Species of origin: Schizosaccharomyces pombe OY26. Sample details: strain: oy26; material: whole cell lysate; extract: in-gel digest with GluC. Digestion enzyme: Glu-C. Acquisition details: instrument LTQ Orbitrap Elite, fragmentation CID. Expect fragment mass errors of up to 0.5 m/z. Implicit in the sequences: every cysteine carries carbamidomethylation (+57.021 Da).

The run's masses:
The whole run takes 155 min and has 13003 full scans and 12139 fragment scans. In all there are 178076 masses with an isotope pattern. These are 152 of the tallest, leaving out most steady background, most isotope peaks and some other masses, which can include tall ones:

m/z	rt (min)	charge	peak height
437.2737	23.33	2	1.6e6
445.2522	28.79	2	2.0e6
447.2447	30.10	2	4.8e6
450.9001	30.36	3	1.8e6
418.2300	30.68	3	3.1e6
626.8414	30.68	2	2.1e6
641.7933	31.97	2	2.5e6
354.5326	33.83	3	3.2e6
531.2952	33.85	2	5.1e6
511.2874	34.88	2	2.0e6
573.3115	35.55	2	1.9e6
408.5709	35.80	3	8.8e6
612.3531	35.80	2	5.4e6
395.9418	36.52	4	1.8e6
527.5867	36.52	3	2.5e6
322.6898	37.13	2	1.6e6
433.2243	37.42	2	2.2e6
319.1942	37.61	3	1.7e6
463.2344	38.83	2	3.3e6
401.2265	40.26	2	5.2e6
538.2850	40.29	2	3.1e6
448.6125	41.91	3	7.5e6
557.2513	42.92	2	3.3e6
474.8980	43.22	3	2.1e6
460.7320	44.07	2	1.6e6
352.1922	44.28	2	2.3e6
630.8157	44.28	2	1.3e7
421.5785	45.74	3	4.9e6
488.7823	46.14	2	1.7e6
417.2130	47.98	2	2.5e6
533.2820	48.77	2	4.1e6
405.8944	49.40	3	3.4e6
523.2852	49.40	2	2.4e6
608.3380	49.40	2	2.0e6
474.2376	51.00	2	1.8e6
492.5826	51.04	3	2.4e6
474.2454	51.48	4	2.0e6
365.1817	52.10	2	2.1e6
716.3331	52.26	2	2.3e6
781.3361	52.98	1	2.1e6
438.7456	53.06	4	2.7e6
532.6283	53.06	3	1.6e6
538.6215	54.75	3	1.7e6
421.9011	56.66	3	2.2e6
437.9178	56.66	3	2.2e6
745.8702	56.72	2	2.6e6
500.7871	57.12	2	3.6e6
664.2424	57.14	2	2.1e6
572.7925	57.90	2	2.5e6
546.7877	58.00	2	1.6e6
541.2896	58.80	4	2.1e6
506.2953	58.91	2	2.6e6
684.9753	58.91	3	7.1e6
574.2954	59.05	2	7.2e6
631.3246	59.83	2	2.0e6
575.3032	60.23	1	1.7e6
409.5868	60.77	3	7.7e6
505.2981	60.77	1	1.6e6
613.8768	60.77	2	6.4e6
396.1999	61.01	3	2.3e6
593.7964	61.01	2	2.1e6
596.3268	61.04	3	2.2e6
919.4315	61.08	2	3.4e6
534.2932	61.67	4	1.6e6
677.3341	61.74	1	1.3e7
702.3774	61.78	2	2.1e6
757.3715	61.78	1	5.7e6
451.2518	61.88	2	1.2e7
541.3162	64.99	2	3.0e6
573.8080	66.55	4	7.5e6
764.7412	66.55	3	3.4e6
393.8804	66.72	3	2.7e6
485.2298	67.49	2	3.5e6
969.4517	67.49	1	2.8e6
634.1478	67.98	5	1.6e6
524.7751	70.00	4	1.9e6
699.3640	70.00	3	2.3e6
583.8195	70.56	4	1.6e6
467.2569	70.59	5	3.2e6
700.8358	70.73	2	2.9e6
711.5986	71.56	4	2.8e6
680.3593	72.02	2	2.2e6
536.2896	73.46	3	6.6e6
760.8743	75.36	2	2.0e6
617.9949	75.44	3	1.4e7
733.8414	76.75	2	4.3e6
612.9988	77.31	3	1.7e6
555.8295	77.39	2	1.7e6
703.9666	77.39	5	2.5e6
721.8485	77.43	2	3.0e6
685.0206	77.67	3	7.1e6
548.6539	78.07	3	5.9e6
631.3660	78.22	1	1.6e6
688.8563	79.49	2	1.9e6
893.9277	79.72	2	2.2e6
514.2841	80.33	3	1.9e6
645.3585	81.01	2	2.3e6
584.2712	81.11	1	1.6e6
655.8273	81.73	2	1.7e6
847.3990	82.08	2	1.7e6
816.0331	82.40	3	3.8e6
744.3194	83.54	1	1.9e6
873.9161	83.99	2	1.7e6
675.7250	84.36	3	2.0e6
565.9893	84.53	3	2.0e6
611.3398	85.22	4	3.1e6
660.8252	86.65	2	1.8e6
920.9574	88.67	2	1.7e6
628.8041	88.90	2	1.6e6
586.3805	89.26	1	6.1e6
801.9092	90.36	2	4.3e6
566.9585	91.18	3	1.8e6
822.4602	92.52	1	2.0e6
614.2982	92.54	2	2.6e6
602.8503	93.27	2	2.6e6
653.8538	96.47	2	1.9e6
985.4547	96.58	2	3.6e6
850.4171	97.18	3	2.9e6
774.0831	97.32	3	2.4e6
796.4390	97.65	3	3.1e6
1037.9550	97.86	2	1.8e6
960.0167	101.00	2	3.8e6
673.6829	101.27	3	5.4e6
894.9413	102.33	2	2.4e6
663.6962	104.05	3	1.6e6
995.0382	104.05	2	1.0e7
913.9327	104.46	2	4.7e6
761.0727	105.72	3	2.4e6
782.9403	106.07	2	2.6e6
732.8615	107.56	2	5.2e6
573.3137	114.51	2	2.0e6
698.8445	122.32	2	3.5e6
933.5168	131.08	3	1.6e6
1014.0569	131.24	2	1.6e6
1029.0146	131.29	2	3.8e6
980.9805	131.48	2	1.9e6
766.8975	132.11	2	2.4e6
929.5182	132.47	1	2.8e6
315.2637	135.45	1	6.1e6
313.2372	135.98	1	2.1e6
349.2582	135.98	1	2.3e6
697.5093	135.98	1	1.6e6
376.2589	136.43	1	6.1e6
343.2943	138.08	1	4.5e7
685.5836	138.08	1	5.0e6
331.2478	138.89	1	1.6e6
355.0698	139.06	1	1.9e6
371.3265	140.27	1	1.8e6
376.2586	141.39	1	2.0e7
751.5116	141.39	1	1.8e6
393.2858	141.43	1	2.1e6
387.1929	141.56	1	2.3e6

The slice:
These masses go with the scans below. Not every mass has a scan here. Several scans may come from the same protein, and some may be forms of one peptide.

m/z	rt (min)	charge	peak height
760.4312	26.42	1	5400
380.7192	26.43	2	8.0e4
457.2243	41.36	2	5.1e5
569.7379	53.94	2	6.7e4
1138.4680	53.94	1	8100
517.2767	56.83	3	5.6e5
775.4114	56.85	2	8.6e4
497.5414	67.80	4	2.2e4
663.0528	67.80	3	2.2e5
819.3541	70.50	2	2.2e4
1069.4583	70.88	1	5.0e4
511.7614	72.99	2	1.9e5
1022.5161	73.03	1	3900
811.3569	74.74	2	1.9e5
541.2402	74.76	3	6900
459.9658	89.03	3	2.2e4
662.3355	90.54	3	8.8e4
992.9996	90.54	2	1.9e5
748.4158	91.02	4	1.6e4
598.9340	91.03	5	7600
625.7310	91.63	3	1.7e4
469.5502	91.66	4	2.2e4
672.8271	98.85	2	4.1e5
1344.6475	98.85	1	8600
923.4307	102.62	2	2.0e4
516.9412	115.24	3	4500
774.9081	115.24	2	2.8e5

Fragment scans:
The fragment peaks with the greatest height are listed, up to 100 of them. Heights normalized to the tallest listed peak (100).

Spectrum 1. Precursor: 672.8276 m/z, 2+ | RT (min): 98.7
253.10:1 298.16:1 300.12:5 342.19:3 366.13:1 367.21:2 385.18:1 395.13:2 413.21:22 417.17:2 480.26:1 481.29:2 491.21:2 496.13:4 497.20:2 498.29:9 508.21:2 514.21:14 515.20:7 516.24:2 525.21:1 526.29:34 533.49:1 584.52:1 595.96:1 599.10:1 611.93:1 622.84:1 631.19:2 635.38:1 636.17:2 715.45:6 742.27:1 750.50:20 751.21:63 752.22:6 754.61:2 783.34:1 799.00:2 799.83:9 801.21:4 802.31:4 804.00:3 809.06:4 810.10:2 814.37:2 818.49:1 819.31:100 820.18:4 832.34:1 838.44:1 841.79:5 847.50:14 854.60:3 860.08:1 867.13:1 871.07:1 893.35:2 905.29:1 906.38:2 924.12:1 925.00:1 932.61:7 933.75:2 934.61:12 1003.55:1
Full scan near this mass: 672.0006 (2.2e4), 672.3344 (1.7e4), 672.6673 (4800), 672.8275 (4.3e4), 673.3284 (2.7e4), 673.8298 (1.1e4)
Best candidate: IDIALPCATQNE (prob. 90%)
What each peak is: y4 491.21; y7 819.31; b3 342.19; b4 413.21; b5 526.29; y7-H2O 801.21; y7-NH3 802.31; b5-H2O 508.21; a5 498.29; y7 M+1 820.18

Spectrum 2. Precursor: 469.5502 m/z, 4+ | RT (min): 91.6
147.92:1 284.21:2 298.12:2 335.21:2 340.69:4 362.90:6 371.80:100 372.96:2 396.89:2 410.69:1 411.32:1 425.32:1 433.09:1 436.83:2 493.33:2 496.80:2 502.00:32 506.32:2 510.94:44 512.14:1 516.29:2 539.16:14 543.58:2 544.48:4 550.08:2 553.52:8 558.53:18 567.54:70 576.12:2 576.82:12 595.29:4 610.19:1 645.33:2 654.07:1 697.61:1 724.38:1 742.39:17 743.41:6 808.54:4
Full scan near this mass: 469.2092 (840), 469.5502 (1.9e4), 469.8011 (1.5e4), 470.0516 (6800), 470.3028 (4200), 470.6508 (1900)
Best candidate: LKRVLPIISIPERVLE (prob. 99%)
What each peak is: y5 645.33; y6 742.39; y6^2+ 371.80; b9^2+ 510.94; b10^2+ 567.54; b14^3+ 539.16; b15^3+ 576.82; b9-H2O^2+ 502.00; b10-H2O^2+ 558.53; y6 M+1 743.41

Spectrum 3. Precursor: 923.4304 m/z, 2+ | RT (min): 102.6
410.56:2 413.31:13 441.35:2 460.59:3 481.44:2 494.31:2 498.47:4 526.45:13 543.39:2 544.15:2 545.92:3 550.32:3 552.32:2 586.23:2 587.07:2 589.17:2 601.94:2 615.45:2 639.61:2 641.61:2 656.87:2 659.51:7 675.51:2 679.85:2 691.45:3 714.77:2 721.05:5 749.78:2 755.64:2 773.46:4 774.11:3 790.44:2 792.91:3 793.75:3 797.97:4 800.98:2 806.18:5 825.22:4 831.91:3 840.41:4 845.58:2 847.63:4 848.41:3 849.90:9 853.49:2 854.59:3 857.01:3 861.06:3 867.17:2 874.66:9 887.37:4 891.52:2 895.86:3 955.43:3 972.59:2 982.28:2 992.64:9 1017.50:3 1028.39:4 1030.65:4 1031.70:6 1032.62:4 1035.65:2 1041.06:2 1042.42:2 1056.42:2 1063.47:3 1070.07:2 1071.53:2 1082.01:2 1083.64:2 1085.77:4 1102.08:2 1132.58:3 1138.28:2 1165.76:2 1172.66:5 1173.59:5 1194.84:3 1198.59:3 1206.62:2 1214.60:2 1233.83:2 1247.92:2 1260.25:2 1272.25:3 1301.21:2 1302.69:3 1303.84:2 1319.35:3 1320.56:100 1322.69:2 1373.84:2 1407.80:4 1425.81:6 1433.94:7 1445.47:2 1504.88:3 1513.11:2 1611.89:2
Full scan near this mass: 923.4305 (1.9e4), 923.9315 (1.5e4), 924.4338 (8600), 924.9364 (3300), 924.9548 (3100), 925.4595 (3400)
Compared with scan 1, the neutral mass is about 501.21 Da heavier. Recurring here: that scan's b4 and b5. Moved by the same mass: scan 1's y4 to 992.64 (y9 here), y7 to 1320.56 (y12 here).
Best candidate: IDIALPCATQNEVSGEE (prob. 99%)
What each peak is: y8 891.52; y9 992.64; y10 1063.47; y12 1320.56; y14 1504.88; b4 413.31; b5 526.45; b8 854.59; b13 1425.81; y8-NH3 874.66; y12-H2O 1302.69; b13-H2O 1407.80; a5 498.47; y12-H2O M+1 1303.84

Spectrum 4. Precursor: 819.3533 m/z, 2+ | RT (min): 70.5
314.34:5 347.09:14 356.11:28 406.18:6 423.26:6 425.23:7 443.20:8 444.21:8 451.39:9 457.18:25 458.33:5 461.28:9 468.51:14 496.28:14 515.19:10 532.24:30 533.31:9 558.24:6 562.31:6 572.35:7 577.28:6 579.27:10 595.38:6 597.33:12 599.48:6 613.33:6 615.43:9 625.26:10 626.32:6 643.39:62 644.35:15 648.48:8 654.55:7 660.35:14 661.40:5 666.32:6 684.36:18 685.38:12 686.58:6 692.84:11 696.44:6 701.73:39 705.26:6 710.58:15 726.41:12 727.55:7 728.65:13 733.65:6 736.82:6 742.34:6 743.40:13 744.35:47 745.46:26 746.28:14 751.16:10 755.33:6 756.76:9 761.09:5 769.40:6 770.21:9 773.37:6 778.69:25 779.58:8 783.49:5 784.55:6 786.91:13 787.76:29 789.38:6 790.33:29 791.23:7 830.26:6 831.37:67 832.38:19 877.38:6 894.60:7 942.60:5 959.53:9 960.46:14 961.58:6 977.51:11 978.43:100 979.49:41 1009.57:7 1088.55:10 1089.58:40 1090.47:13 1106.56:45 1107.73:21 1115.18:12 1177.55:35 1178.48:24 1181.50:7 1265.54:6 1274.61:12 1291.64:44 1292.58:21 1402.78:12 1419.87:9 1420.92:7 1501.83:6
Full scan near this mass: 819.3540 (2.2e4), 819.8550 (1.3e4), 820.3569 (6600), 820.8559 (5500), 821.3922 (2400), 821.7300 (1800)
Best candidate: M(+15.99)AQNAQFSTWTHAE (prob. 99%)
What each peak is: y3 356.11; y4 457.18; y5 643.39; y6 744.35; y7 831.37; y8 978.43; y9 1106.56; y10 1177.55; y11 1291.64; b3 347.09; b4 461.28; b5 532.24; b6 660.35; b10 1181.50; y5-H2O 625.26; y6-H2O 726.41; y8-H2O 960.46; y9-H2O 1088.55; y11-NH3 1274.61; b4-H2O 443.20; b4-NH3 444.21; b5-NH3 515.19; b7-H2O 789.38; b7-NH3 790.33; b8-NH3 877.38; b9-H2O 977.51; b11-NH3 1265.54; y12^2+ or b12^2+ 710.58; y4 M+1 458.33; b5 M+1 533.31; y5 M+1 644.35; b6 M+1 661.40; y6-H2O M+1 727.55; y6 M+1 745.46; b7-NH3 M+1 791.23; y7 M+1 832.38; y8-H2O M+1 961.58; y8 M+1 979.49; y9 M+1 1107.73; y10 M+1 1178.48; y11 M+1 1292.58

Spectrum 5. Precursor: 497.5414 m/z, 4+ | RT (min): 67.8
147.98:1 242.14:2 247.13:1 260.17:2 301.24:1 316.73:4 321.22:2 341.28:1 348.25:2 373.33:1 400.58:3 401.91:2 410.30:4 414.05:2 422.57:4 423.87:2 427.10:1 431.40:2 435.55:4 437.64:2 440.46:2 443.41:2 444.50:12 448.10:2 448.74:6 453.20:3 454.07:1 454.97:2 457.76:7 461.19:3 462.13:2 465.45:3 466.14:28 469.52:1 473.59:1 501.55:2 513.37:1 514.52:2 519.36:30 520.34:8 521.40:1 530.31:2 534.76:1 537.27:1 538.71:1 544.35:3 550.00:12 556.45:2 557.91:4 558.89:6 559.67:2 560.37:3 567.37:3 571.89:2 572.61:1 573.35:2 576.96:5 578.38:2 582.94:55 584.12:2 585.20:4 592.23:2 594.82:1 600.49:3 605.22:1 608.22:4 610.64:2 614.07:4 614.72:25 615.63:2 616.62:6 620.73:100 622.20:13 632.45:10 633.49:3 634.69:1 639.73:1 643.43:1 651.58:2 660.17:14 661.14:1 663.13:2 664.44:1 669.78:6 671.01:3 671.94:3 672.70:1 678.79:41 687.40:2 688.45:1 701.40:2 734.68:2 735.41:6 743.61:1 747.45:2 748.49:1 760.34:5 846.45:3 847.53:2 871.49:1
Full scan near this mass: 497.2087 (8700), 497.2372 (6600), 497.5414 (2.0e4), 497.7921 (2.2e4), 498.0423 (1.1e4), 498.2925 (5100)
Best candidate: GAIVKSISDSKGVLIAKTAE (prob. 99%)
What each peak is: y5 519.36; y6 632.45; y12^2+ 616.62; y13^2+ 660.17; y15^2+ 760.34; y17^3+ 582.94; y18^3+ 620.73; b13^2+ 622.20; b14^2+ 678.79; y4-NH3 431.40; y16^3+ or y11-H2O^2+ 550.00; y5 M+1 520.34; y6 M+1 633.49

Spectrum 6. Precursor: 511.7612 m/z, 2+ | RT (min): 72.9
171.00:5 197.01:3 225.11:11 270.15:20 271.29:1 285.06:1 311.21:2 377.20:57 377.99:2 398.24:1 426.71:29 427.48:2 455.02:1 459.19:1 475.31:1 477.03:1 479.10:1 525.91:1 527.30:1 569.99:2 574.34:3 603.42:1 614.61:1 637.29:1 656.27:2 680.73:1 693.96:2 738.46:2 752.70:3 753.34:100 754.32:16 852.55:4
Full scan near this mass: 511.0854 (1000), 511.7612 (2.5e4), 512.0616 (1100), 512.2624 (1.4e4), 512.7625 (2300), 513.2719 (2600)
Best candidate: GLVPEEIHE (prob. 99%)
What each peak is: y6 753.34; y6^2+ 377.20; y7 852.55; y7^2+ 426.71; b2 171.00; b3 270.15; y6 M+1 754.32

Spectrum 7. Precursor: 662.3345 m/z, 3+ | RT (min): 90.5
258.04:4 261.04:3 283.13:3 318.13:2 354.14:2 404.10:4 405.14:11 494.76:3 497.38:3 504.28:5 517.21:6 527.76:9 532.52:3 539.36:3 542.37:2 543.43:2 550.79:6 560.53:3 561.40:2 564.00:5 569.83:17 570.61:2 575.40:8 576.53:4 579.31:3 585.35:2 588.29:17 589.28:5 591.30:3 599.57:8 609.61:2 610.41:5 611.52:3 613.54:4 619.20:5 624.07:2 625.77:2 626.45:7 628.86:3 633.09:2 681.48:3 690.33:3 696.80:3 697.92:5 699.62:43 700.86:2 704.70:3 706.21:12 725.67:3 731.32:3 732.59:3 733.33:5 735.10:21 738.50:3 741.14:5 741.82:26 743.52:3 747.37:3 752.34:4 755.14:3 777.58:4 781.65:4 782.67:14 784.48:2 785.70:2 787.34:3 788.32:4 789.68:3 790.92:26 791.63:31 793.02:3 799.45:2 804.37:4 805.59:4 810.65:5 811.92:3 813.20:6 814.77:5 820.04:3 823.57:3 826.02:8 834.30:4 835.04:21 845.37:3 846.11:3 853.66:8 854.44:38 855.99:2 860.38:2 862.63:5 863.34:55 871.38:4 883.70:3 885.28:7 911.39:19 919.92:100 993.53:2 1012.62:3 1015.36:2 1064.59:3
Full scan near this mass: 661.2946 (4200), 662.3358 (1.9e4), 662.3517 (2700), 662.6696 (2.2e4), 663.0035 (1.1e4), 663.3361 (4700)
Best candidate: GCWLAPGKAANAGGVAVSGLE (prob. 99%)
What each peak is: y3 318.13; y4 405.14; y5 504.28; y6 575.40; y8 731.32; y16^2+ 699.62; y17^2+ 735.10; y18^2+ 791.63; b3 404.10; b4 517.21; b5 588.29; b10 1012.62; b12^2+ 599.57; b15^2+ 706.21; b16^2+ 741.82; b17^2+ 790.92; b19^2+ 863.34; b20^2+ 919.92; y18-H2O^2+ or b17-NH3^2+ 782.67; b5 M+1 589.28

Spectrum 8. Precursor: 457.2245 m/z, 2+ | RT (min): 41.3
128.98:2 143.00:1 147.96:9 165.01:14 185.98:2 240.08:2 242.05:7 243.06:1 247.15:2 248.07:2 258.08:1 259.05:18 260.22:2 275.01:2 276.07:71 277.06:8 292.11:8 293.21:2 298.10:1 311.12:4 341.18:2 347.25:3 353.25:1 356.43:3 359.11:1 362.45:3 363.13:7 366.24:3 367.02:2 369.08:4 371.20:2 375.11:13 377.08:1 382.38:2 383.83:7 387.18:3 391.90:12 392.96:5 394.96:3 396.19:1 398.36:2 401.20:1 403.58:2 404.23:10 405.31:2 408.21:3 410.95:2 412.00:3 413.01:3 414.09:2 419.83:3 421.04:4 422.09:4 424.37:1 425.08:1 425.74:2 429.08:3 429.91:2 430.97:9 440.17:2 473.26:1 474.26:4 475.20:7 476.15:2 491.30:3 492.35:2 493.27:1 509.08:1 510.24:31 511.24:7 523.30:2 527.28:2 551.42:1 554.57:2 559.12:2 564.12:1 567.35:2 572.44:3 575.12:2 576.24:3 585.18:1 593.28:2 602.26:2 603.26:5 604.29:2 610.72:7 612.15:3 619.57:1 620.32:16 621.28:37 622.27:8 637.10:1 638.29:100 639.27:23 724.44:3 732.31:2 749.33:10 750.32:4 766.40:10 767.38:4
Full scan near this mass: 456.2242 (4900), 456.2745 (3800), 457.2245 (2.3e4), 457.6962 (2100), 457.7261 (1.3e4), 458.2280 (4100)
Best candidate: FQQSYLQ (prob. 75%); FQQAYKE (prob. 15%)
What each peak is, taking the likeliest candidate: y4 510.24; y5 638.29; y6 766.40; b2 276.07; b3 404.23; b4 491.30; b6 767.38; y5-H2O 620.32; y5-NH3 621.28; b2-NH3 259.05; b3-NH3 387.18; b4-NH3 474.26; b6-H2O or y6-NH3 749.33; b3 M+1 405.31; y4 M+1 511.24; y5-NH3 M+1 622.27; y5 M+1 639.27

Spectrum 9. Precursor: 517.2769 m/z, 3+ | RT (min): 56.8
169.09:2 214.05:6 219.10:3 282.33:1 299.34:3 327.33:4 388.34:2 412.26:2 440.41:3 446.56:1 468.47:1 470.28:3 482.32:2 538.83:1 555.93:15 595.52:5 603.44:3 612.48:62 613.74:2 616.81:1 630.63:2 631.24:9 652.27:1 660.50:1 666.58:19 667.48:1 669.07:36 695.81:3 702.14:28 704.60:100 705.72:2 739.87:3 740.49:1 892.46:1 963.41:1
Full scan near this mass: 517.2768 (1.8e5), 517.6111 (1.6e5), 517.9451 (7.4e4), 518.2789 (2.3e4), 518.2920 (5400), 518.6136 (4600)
Best candidate: AAALIKQGCRYVAE (prob. 99%)
What each peak is: y2 219.10; y9^2+ 555.93; y10^2+ 612.48; y11^2+ 669.07; y12^2+ 704.60; y12^3+ 470.28; y13^2+ 739.87; b3 214.05; b4 327.33; b5 440.41; b12^2+ 666.58; b13^2+ 702.14; y10-H2O^2+ 603.44; a4 299.34

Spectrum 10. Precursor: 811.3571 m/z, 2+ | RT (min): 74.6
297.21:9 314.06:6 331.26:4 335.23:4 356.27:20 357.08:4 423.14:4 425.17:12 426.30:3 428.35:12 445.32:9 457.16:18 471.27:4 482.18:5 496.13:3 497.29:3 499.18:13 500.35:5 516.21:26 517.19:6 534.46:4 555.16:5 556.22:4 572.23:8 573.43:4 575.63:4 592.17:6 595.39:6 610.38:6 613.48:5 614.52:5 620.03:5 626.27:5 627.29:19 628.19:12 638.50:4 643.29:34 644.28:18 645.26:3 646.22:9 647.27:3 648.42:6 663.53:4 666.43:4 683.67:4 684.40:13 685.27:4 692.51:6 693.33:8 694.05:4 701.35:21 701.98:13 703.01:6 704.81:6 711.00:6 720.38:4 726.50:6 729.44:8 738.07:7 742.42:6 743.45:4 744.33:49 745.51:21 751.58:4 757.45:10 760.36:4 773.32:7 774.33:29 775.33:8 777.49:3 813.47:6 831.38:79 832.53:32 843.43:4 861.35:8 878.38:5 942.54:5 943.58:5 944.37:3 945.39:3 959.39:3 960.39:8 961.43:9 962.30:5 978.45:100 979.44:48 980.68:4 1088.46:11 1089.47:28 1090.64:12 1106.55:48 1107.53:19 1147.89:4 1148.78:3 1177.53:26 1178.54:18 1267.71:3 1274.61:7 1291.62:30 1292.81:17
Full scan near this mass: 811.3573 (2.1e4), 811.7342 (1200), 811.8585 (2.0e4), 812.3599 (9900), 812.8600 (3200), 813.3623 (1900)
Relative to scan 4, this peptide measures about 15.99 Da lighter. The peaks in common include that scan's y4, y5, y6, y7, y8, y9, y10 and y11. Moved by the same mass: that scan's b3 to 331.26, b4 to 445.32, b5 to 516.21, b6 to 644.28.
Best candidate: MAQNAQFSTWTHAE (prob. 99%)
What each peak is: y3 356.27; y4 457.16; y5 643.29; y6 744.33; y7 831.38; y8 978.45; y9 1106.55; y10 1177.53; y11 1291.62; y11^2+ 646.22; b3 331.26; b4 445.32; b5 516.21; b6 644.28; b8 878.38; y8-H2O 960.39; y9-H2O 1088.46; y9-NH3 1089.47; y11-NH3 1274.61; y12-H2O^2+ 701.35; b3-NH3 314.06; b5-NH3 499.18; b6-H2O 626.27; b6-NH3 627.29; b7-H2O 773.32; b7-NH3 774.33; b8-NH3 861.35; b9-H2O 961.43; y3 M+1 357.08; b5-NH3 M+1 500.35; b5 M+1 517.19; b6 M+1 645.26; y6 M+1 745.51; b7-NH3 M+1 775.33; y7 M+1 832.53; b9-H2O M+1 962.30; y9-NH3 M+1 1090.64; y9 M+1 1107.53; y10 M+1 1178.54; y11 M+1 1292.81

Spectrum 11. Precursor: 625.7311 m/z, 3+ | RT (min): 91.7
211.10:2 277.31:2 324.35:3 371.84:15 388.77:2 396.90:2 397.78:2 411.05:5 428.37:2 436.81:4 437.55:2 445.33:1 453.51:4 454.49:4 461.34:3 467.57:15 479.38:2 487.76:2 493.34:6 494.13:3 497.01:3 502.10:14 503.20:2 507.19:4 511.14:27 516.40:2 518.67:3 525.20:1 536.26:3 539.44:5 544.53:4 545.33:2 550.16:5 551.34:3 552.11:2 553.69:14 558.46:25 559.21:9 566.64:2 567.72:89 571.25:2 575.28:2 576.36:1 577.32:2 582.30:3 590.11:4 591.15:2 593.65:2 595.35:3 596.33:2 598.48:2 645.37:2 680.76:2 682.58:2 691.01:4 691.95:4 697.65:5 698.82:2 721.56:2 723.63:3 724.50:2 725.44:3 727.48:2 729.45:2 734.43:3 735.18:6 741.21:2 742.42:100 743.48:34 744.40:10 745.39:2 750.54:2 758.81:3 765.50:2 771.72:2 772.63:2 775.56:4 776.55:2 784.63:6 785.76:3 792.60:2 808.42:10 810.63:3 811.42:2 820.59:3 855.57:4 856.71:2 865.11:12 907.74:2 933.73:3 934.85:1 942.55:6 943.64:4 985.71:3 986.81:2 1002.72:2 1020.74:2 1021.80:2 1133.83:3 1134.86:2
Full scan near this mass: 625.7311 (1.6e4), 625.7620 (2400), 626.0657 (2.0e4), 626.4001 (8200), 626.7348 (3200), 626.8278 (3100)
The same neutral mass as scan 2, in a different charge state and at about the same time. The peaks in common include scan 2's b9^2+, b10^2+, y6 and y6^2+.
Best candidate: LKRVLPIISIPERVLE (prob. 99%)
What each peak is: y6 742.42; y6^2+ 371.84; y8 942.55; b7 820.59; b8 933.73; b8^2+ 467.57; b9 1020.74; b9^2+ 511.14; b10 1133.83; b10^2+ 567.72; b4-H2O 479.38; b9-H2O^2+ 502.10; b10-H2O^2+ 558.46; b14^2+ or y14-H2O^2+ 808.42; y6 M+1 743.48; b8 M+1 934.85; y8 M+1 943.64; b10 M+1 1134.86

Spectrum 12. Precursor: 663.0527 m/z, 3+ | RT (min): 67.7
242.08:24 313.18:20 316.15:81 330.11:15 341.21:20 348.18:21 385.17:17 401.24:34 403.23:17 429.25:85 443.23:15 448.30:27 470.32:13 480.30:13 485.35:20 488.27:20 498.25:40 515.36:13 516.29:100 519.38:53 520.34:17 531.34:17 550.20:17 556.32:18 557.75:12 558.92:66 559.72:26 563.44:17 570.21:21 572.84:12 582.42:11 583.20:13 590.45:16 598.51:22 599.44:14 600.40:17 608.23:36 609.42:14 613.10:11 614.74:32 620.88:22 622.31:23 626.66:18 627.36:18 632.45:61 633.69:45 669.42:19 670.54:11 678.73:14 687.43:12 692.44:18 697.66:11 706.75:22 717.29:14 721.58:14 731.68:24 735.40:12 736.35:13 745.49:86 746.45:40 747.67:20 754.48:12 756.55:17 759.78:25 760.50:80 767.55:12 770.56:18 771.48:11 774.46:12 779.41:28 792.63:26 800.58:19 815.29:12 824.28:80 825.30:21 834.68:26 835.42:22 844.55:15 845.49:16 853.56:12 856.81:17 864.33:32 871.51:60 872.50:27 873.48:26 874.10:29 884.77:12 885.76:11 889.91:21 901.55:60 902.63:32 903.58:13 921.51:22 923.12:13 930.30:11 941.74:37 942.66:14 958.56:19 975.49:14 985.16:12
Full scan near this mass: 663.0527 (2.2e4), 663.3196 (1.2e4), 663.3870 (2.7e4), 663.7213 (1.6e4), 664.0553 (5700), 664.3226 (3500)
Same neutral mass as scan 5, in a different charge state and at about the same time. Recurring here: that scan's b14^2+, y5 and y6.
Best candidate: GAIVKSISDSKGVLIAKTAE (prob. 99%)
What each peak is: y4 448.30; y5 519.38; y6 632.45; y7 745.49; y8 844.55; y9 901.55; y10^2+ 515.36; y11^2+ 558.92; y16^2+ 824.28; y18^2+ 930.30; b4 341.21; b6 556.32; b8 756.55; b9 871.51; b10 958.56; b14^2+ 678.73; b16^2+ 770.56; b17^2+ 834.68; b9-H2O 853.56; b7 or b14-H2O^2+ 669.42; y5 M+1 520.34; y7 M+1 746.45; b9 M+1 872.50; y9 M+1 902.63

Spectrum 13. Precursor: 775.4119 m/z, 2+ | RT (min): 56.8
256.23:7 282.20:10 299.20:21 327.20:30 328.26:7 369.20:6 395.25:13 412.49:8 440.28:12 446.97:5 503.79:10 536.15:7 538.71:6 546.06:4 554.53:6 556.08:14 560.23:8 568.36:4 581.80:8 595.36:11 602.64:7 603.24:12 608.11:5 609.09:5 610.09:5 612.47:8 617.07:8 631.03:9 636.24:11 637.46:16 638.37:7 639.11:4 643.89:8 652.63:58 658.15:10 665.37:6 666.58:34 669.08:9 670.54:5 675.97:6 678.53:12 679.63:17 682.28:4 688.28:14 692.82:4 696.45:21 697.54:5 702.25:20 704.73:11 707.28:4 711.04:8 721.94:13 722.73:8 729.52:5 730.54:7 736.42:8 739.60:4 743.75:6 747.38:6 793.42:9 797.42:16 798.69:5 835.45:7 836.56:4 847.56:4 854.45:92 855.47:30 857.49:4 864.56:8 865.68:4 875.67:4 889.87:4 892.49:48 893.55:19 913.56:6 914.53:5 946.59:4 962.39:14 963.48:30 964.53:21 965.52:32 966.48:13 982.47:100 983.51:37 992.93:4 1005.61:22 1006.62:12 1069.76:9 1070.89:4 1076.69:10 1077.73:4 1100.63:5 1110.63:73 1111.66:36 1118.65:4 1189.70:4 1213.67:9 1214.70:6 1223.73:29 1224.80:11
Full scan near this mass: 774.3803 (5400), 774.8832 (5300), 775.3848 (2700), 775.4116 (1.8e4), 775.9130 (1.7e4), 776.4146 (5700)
Same neutral mass as scan 9, in a different charge state and at about the same time. Shared peaks include scan 9's b4, b5, b12^2+, y9^2+, y10^2+ and y11^2+.
Best candidate: AAALIKQGCRYVAE (prob. 99%)
What each peak is: y5 637.46; y6 797.42; y7 854.45; y8 982.47; y9 1110.63; y9^2+ 556.08; y10 1223.73; y10^2+ 612.47; y11^2+ 669.08; b4 327.20; b5 440.28; b6 568.36; b7 696.45; b9 913.56; b10 1069.76; b11^2+ 617.07; b12^2+ 666.58; y8-NH3 965.52; b7-H2O 678.53; b8-NH3 736.42; a4 299.20; y5 M+1 638.37; b7 M+1 697.54; y7 M+1 855.47; y8-NH3 M+1 966.48; y8 M+1 983.51; b10 M+1 1070.89; y9 M+1 1111.66; y10 M+1 1224.80

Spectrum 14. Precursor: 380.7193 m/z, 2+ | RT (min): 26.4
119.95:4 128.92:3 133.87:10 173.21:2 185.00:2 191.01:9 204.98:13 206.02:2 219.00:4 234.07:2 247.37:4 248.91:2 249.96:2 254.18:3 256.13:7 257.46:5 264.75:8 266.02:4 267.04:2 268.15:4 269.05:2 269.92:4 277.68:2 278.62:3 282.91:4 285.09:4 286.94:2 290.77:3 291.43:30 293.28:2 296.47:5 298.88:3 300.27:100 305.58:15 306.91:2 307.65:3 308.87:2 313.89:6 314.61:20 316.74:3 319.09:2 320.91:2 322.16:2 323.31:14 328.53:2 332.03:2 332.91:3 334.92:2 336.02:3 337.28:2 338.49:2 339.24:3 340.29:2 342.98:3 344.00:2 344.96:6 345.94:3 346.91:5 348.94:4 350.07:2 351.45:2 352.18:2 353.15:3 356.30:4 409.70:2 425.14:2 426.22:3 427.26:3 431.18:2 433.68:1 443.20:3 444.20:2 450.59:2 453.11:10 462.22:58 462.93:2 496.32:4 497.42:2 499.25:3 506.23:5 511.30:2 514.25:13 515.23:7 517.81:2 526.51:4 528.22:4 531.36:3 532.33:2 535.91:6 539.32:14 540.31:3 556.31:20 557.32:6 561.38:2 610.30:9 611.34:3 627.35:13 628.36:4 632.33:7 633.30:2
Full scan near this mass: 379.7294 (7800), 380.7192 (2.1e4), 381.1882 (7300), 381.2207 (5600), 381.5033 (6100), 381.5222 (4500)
Best candidate: KRASIAD (prob. 90%); KRISAAD (prob. 5%)
What each peak is, taking the likeliest candidate: y1 133.87; y2 204.98; y6 632.33; b2 285.09; b3 356.30; b4 443.20; b5 556.31; b6 627.35; b2-NH3 268.15; b3-NH3 339.24; b4-NH3 426.22; b5-NH3 539.32; b6-NH3 610.30; b5-NH3 M+1 540.31; b5 M+1 557.32; b6-NH3 M+1 611.34; b6 M+1 628.36; y6 M+1 633.30

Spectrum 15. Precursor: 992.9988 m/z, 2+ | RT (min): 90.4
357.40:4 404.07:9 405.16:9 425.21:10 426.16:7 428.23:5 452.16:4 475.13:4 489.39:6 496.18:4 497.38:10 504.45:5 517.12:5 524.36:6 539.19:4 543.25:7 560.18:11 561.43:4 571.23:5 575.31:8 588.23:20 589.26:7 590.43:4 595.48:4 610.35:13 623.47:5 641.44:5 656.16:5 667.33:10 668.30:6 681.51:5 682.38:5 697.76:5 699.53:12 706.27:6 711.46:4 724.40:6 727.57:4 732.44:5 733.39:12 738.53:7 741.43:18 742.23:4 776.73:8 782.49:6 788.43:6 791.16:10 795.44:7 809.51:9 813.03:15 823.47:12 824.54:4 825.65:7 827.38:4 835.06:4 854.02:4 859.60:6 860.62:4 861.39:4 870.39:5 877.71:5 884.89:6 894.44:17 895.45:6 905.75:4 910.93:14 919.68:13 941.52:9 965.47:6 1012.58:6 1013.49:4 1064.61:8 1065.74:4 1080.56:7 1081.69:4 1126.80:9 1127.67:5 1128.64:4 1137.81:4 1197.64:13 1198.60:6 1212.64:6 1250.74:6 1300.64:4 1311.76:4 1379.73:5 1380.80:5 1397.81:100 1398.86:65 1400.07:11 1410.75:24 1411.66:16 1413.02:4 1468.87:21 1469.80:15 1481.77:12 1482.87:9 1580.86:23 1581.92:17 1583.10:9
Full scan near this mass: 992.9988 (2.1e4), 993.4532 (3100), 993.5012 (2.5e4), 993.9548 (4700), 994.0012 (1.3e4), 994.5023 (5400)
The same neutral mass as scan 7, at another charge and at about the same time. The peaks in common include scan 7's b5, b10, b16^2+, b17^2+, b20^2+, y5, y6 and y16^2+.
Best candidate: GCWLAPGKAANAGGVAVSGLE (prob. 99%)
What each peak is: y5 504.45; y6 575.31; y9 788.43; y10 859.60; y15 1300.64; y16 1397.81; y16^2+ 699.53; y17 1468.87; y18 1581.92; b3 404.07; b5 588.23; b8 870.39; b9 941.52; b10 1012.58; b12 1197.64; b14 1311.76; b15 1410.75; b16 1481.77; b16^2+ 741.43; b17 1580.86; b17^2+ 791.16; b20^2+ 919.68; y16-H2O 1379.73; y16-NH3 1380.80; b6-H2O 667.33; b7-H2O 724.40; b5 M+1 589.26; y10 M+1 860.62; b10 M+1 1013.49; b12 M+1 1198.60; y16 M+1 1398.86; b15 M+1 1411.66; y17 M+1 1469.80; b16 M+1 1482.87; y18 M+1 1583.10

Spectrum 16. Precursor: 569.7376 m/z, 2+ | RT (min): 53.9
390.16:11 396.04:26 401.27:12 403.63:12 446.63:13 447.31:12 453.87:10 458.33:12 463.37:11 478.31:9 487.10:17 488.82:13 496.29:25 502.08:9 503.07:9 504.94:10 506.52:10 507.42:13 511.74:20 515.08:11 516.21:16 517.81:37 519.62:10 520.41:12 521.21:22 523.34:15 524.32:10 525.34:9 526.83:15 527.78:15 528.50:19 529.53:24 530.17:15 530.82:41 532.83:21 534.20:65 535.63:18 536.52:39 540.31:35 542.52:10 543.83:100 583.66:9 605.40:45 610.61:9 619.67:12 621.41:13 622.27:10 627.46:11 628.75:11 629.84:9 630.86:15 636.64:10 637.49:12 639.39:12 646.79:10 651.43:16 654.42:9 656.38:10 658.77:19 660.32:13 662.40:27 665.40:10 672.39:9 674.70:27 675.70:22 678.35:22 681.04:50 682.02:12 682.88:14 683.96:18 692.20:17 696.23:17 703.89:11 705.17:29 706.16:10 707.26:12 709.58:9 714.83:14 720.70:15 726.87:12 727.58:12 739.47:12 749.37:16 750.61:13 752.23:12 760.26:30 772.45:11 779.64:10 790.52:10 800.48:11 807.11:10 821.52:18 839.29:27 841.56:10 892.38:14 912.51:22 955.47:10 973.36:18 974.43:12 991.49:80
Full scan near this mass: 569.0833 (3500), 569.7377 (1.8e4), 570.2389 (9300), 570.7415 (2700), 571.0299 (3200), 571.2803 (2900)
Best candidate: GSNMGSSAEAVE (prob. 99%)
What each peak is: y6 605.40; y8 749.37; b4 390.16; b6 534.20; b7 621.41; b10 892.38; b11 991.49; y4 or b5 447.31; b8 or y7 692.20

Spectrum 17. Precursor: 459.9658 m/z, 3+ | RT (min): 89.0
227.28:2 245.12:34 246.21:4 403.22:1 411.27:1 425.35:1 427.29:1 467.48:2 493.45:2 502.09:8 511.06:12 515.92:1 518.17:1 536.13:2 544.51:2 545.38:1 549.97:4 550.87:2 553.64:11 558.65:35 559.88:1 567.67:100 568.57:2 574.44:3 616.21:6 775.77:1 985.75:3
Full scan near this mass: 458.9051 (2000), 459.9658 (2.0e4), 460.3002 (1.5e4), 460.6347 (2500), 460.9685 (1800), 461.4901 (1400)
Against scan 11, the neutral mass is about 497.30 Da lighter. Recurring here: that scan's b9^2+ and b10^2+. Shifted by that mass: scan 11's y6 to 245.12 (y2 here).
Best candidate: LKRVLPIISIPE (prob. 99%)
What each peak is: y2 245.12; b9^2+ 511.06; b10^2+ 567.67; b11^2+ 616.21; y2-H2O 227.28; b9-H2O^2+ 502.09; b10-H2O^2+ or y5 558.65

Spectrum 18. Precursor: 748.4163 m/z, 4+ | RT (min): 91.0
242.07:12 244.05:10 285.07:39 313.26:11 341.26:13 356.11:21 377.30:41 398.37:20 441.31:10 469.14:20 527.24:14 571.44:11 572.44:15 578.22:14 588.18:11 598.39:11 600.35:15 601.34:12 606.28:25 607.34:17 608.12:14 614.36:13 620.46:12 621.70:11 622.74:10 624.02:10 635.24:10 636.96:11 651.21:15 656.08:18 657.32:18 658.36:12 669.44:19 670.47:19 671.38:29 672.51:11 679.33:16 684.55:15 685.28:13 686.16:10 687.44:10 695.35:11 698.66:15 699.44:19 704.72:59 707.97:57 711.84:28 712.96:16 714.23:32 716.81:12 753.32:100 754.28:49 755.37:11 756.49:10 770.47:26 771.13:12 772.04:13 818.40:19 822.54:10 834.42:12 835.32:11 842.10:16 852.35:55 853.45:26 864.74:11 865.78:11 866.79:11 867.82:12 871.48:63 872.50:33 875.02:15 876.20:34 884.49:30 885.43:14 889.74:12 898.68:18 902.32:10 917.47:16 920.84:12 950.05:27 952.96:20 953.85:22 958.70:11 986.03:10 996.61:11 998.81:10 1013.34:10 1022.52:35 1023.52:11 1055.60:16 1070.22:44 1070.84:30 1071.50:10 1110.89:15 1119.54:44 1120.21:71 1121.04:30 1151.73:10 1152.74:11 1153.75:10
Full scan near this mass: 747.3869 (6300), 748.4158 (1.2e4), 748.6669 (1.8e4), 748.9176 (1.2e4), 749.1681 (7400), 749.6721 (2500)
Against scan 12, this peptide measures about 1003.50 Da heavier. The peaks in common include that scan's b4, b9 and b16^2+.
Best candidate: GAIVKSISDSKGVLIAKTAEGLVPEEIHE (prob. 99%)
What each peak is: y2 285.07; y4 527.24; y6 753.32; y6^2+ 377.30; y7 852.35; y9 1022.52; y15^2+ 818.40; y16^2+ 875.02; y18^2+ 952.96; b3 242.07; b4 341.26; b7 669.44; b9 871.48; b12^2+ 572.44; b16^2+ 770.47; b22^2+ 1070.22; b23^2+ 1119.54; b18-H2O^2+ 876.20; a5 441.31; y7-H2O or b17^2+ 834.42; y6 M+1 754.28; b9 M+1 872.50; y9 M+1 1023.52

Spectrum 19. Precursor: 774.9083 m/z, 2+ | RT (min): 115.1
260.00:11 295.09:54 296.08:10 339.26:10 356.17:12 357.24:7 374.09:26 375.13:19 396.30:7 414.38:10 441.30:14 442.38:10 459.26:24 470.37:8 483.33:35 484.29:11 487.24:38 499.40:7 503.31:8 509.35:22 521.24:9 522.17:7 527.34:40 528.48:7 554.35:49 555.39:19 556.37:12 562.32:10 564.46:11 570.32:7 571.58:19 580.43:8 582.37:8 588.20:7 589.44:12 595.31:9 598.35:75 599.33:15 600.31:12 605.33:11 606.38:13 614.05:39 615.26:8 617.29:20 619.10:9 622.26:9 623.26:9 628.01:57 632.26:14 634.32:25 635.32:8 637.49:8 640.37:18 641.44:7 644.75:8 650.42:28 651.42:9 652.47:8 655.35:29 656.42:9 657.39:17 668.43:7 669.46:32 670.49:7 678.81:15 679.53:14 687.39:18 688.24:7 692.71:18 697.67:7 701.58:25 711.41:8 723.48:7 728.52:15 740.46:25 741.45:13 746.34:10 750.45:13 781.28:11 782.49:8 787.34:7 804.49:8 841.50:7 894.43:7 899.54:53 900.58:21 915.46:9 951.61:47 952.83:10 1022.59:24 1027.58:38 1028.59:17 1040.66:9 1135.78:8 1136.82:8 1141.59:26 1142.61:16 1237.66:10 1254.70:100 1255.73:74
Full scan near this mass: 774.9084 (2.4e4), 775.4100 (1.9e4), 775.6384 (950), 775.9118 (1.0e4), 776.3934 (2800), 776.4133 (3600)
Best candidate: VDAKLAGIMQNIFE (prob. 99%)
What each peak is: y2 295.09; y5 650.42; y6 781.28; y7 894.43; y8 951.61; y9 1022.59; b4 414.38; b5 527.34; b6 598.35; b7 655.35; b9 899.54; b10 1027.58; b11 1141.59; b12 1254.70; b12^2+ 628.01; b4-H2O 396.30; b5-H2O 509.35; b6-H2O 580.43; b8-H2O 750.45; b12-NH3 1237.66; a5 499.40; a6 570.32; b5 M+1 528.48; b6 M+1 599.33; y5 M+1 651.42; b7 M+1 656.42; b9 M+1 900.58; b10 M+1 1028.59; b11 M+1 1142.61; b12 M+1 1255.73

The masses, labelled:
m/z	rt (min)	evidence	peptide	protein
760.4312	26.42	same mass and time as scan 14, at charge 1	KRASIAD	gdh1
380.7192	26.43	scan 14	KRASIAD	gdh1
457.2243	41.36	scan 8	FQQSYLQ (uncertain)	-
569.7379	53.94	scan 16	GSNMGSSAEAVE	gdh1
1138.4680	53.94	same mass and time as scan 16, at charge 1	GSNMGSSAEAVE	gdh1
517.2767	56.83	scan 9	AAALIKQGCRYVAE	gdh1
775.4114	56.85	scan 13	AAALIKQGCRYVAE	gdh1
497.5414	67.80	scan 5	GAIVKSISDSKGVLIAKTAE	gdh1
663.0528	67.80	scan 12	GAIVKSISDSKGVLIAKTAE	gdh1
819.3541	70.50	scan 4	M(+15.99)AQNAQFSTWTHAE	gdh1
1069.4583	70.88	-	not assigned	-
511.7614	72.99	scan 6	GLVPEEIHE	gdh1
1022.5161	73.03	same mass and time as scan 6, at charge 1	GLVPEEIHE	gdh1
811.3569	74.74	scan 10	MAQNAQFSTWTHAE	gdh1
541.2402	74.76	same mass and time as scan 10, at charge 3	MAQNAQFSTWTHAE	gdh1
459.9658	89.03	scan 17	LKRVLPIISIPE	gdh1
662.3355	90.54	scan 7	GCWLAPGKAANAGGVAVSGLE	gdh1
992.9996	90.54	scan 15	GCWLAPGKAANAGGVAVSGLE	gdh1
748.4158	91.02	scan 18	GAIVKSISDSKGVLIAKTAEGLVPEEIHE	gdh1
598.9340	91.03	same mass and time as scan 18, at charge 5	GAIVKSISDSKGVLIAKTAEGLVPEEIHE	gdh1
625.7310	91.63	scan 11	LKRVLPIISIPERVLE	gdh1
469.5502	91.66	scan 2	LKRVLPIISIPERVLE	gdh1
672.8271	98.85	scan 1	IDIALPCATQNE	gdh1
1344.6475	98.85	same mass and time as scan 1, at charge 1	IDIALPCATQNE	gdh1
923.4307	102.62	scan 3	IDIALPCATQNEVSGEE	gdh1
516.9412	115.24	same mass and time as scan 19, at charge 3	VDAKLAGIMQNIFE	gdh1
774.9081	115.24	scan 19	VDAKLAGIMQNIFE	gdh1

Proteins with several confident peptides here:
- Scans 1, 2, 3, 4, 5, 6, 7, 9, 10, 11, 12, 13, 14, 15, 16, 17, 18 and 19: 13 peptides of NADP-specific glutamate dehydrogenase (gdh1, P78804). These scans cover residues 32-47, 243-271, 278-284, 307-349 and 360-408 of its 451 residues.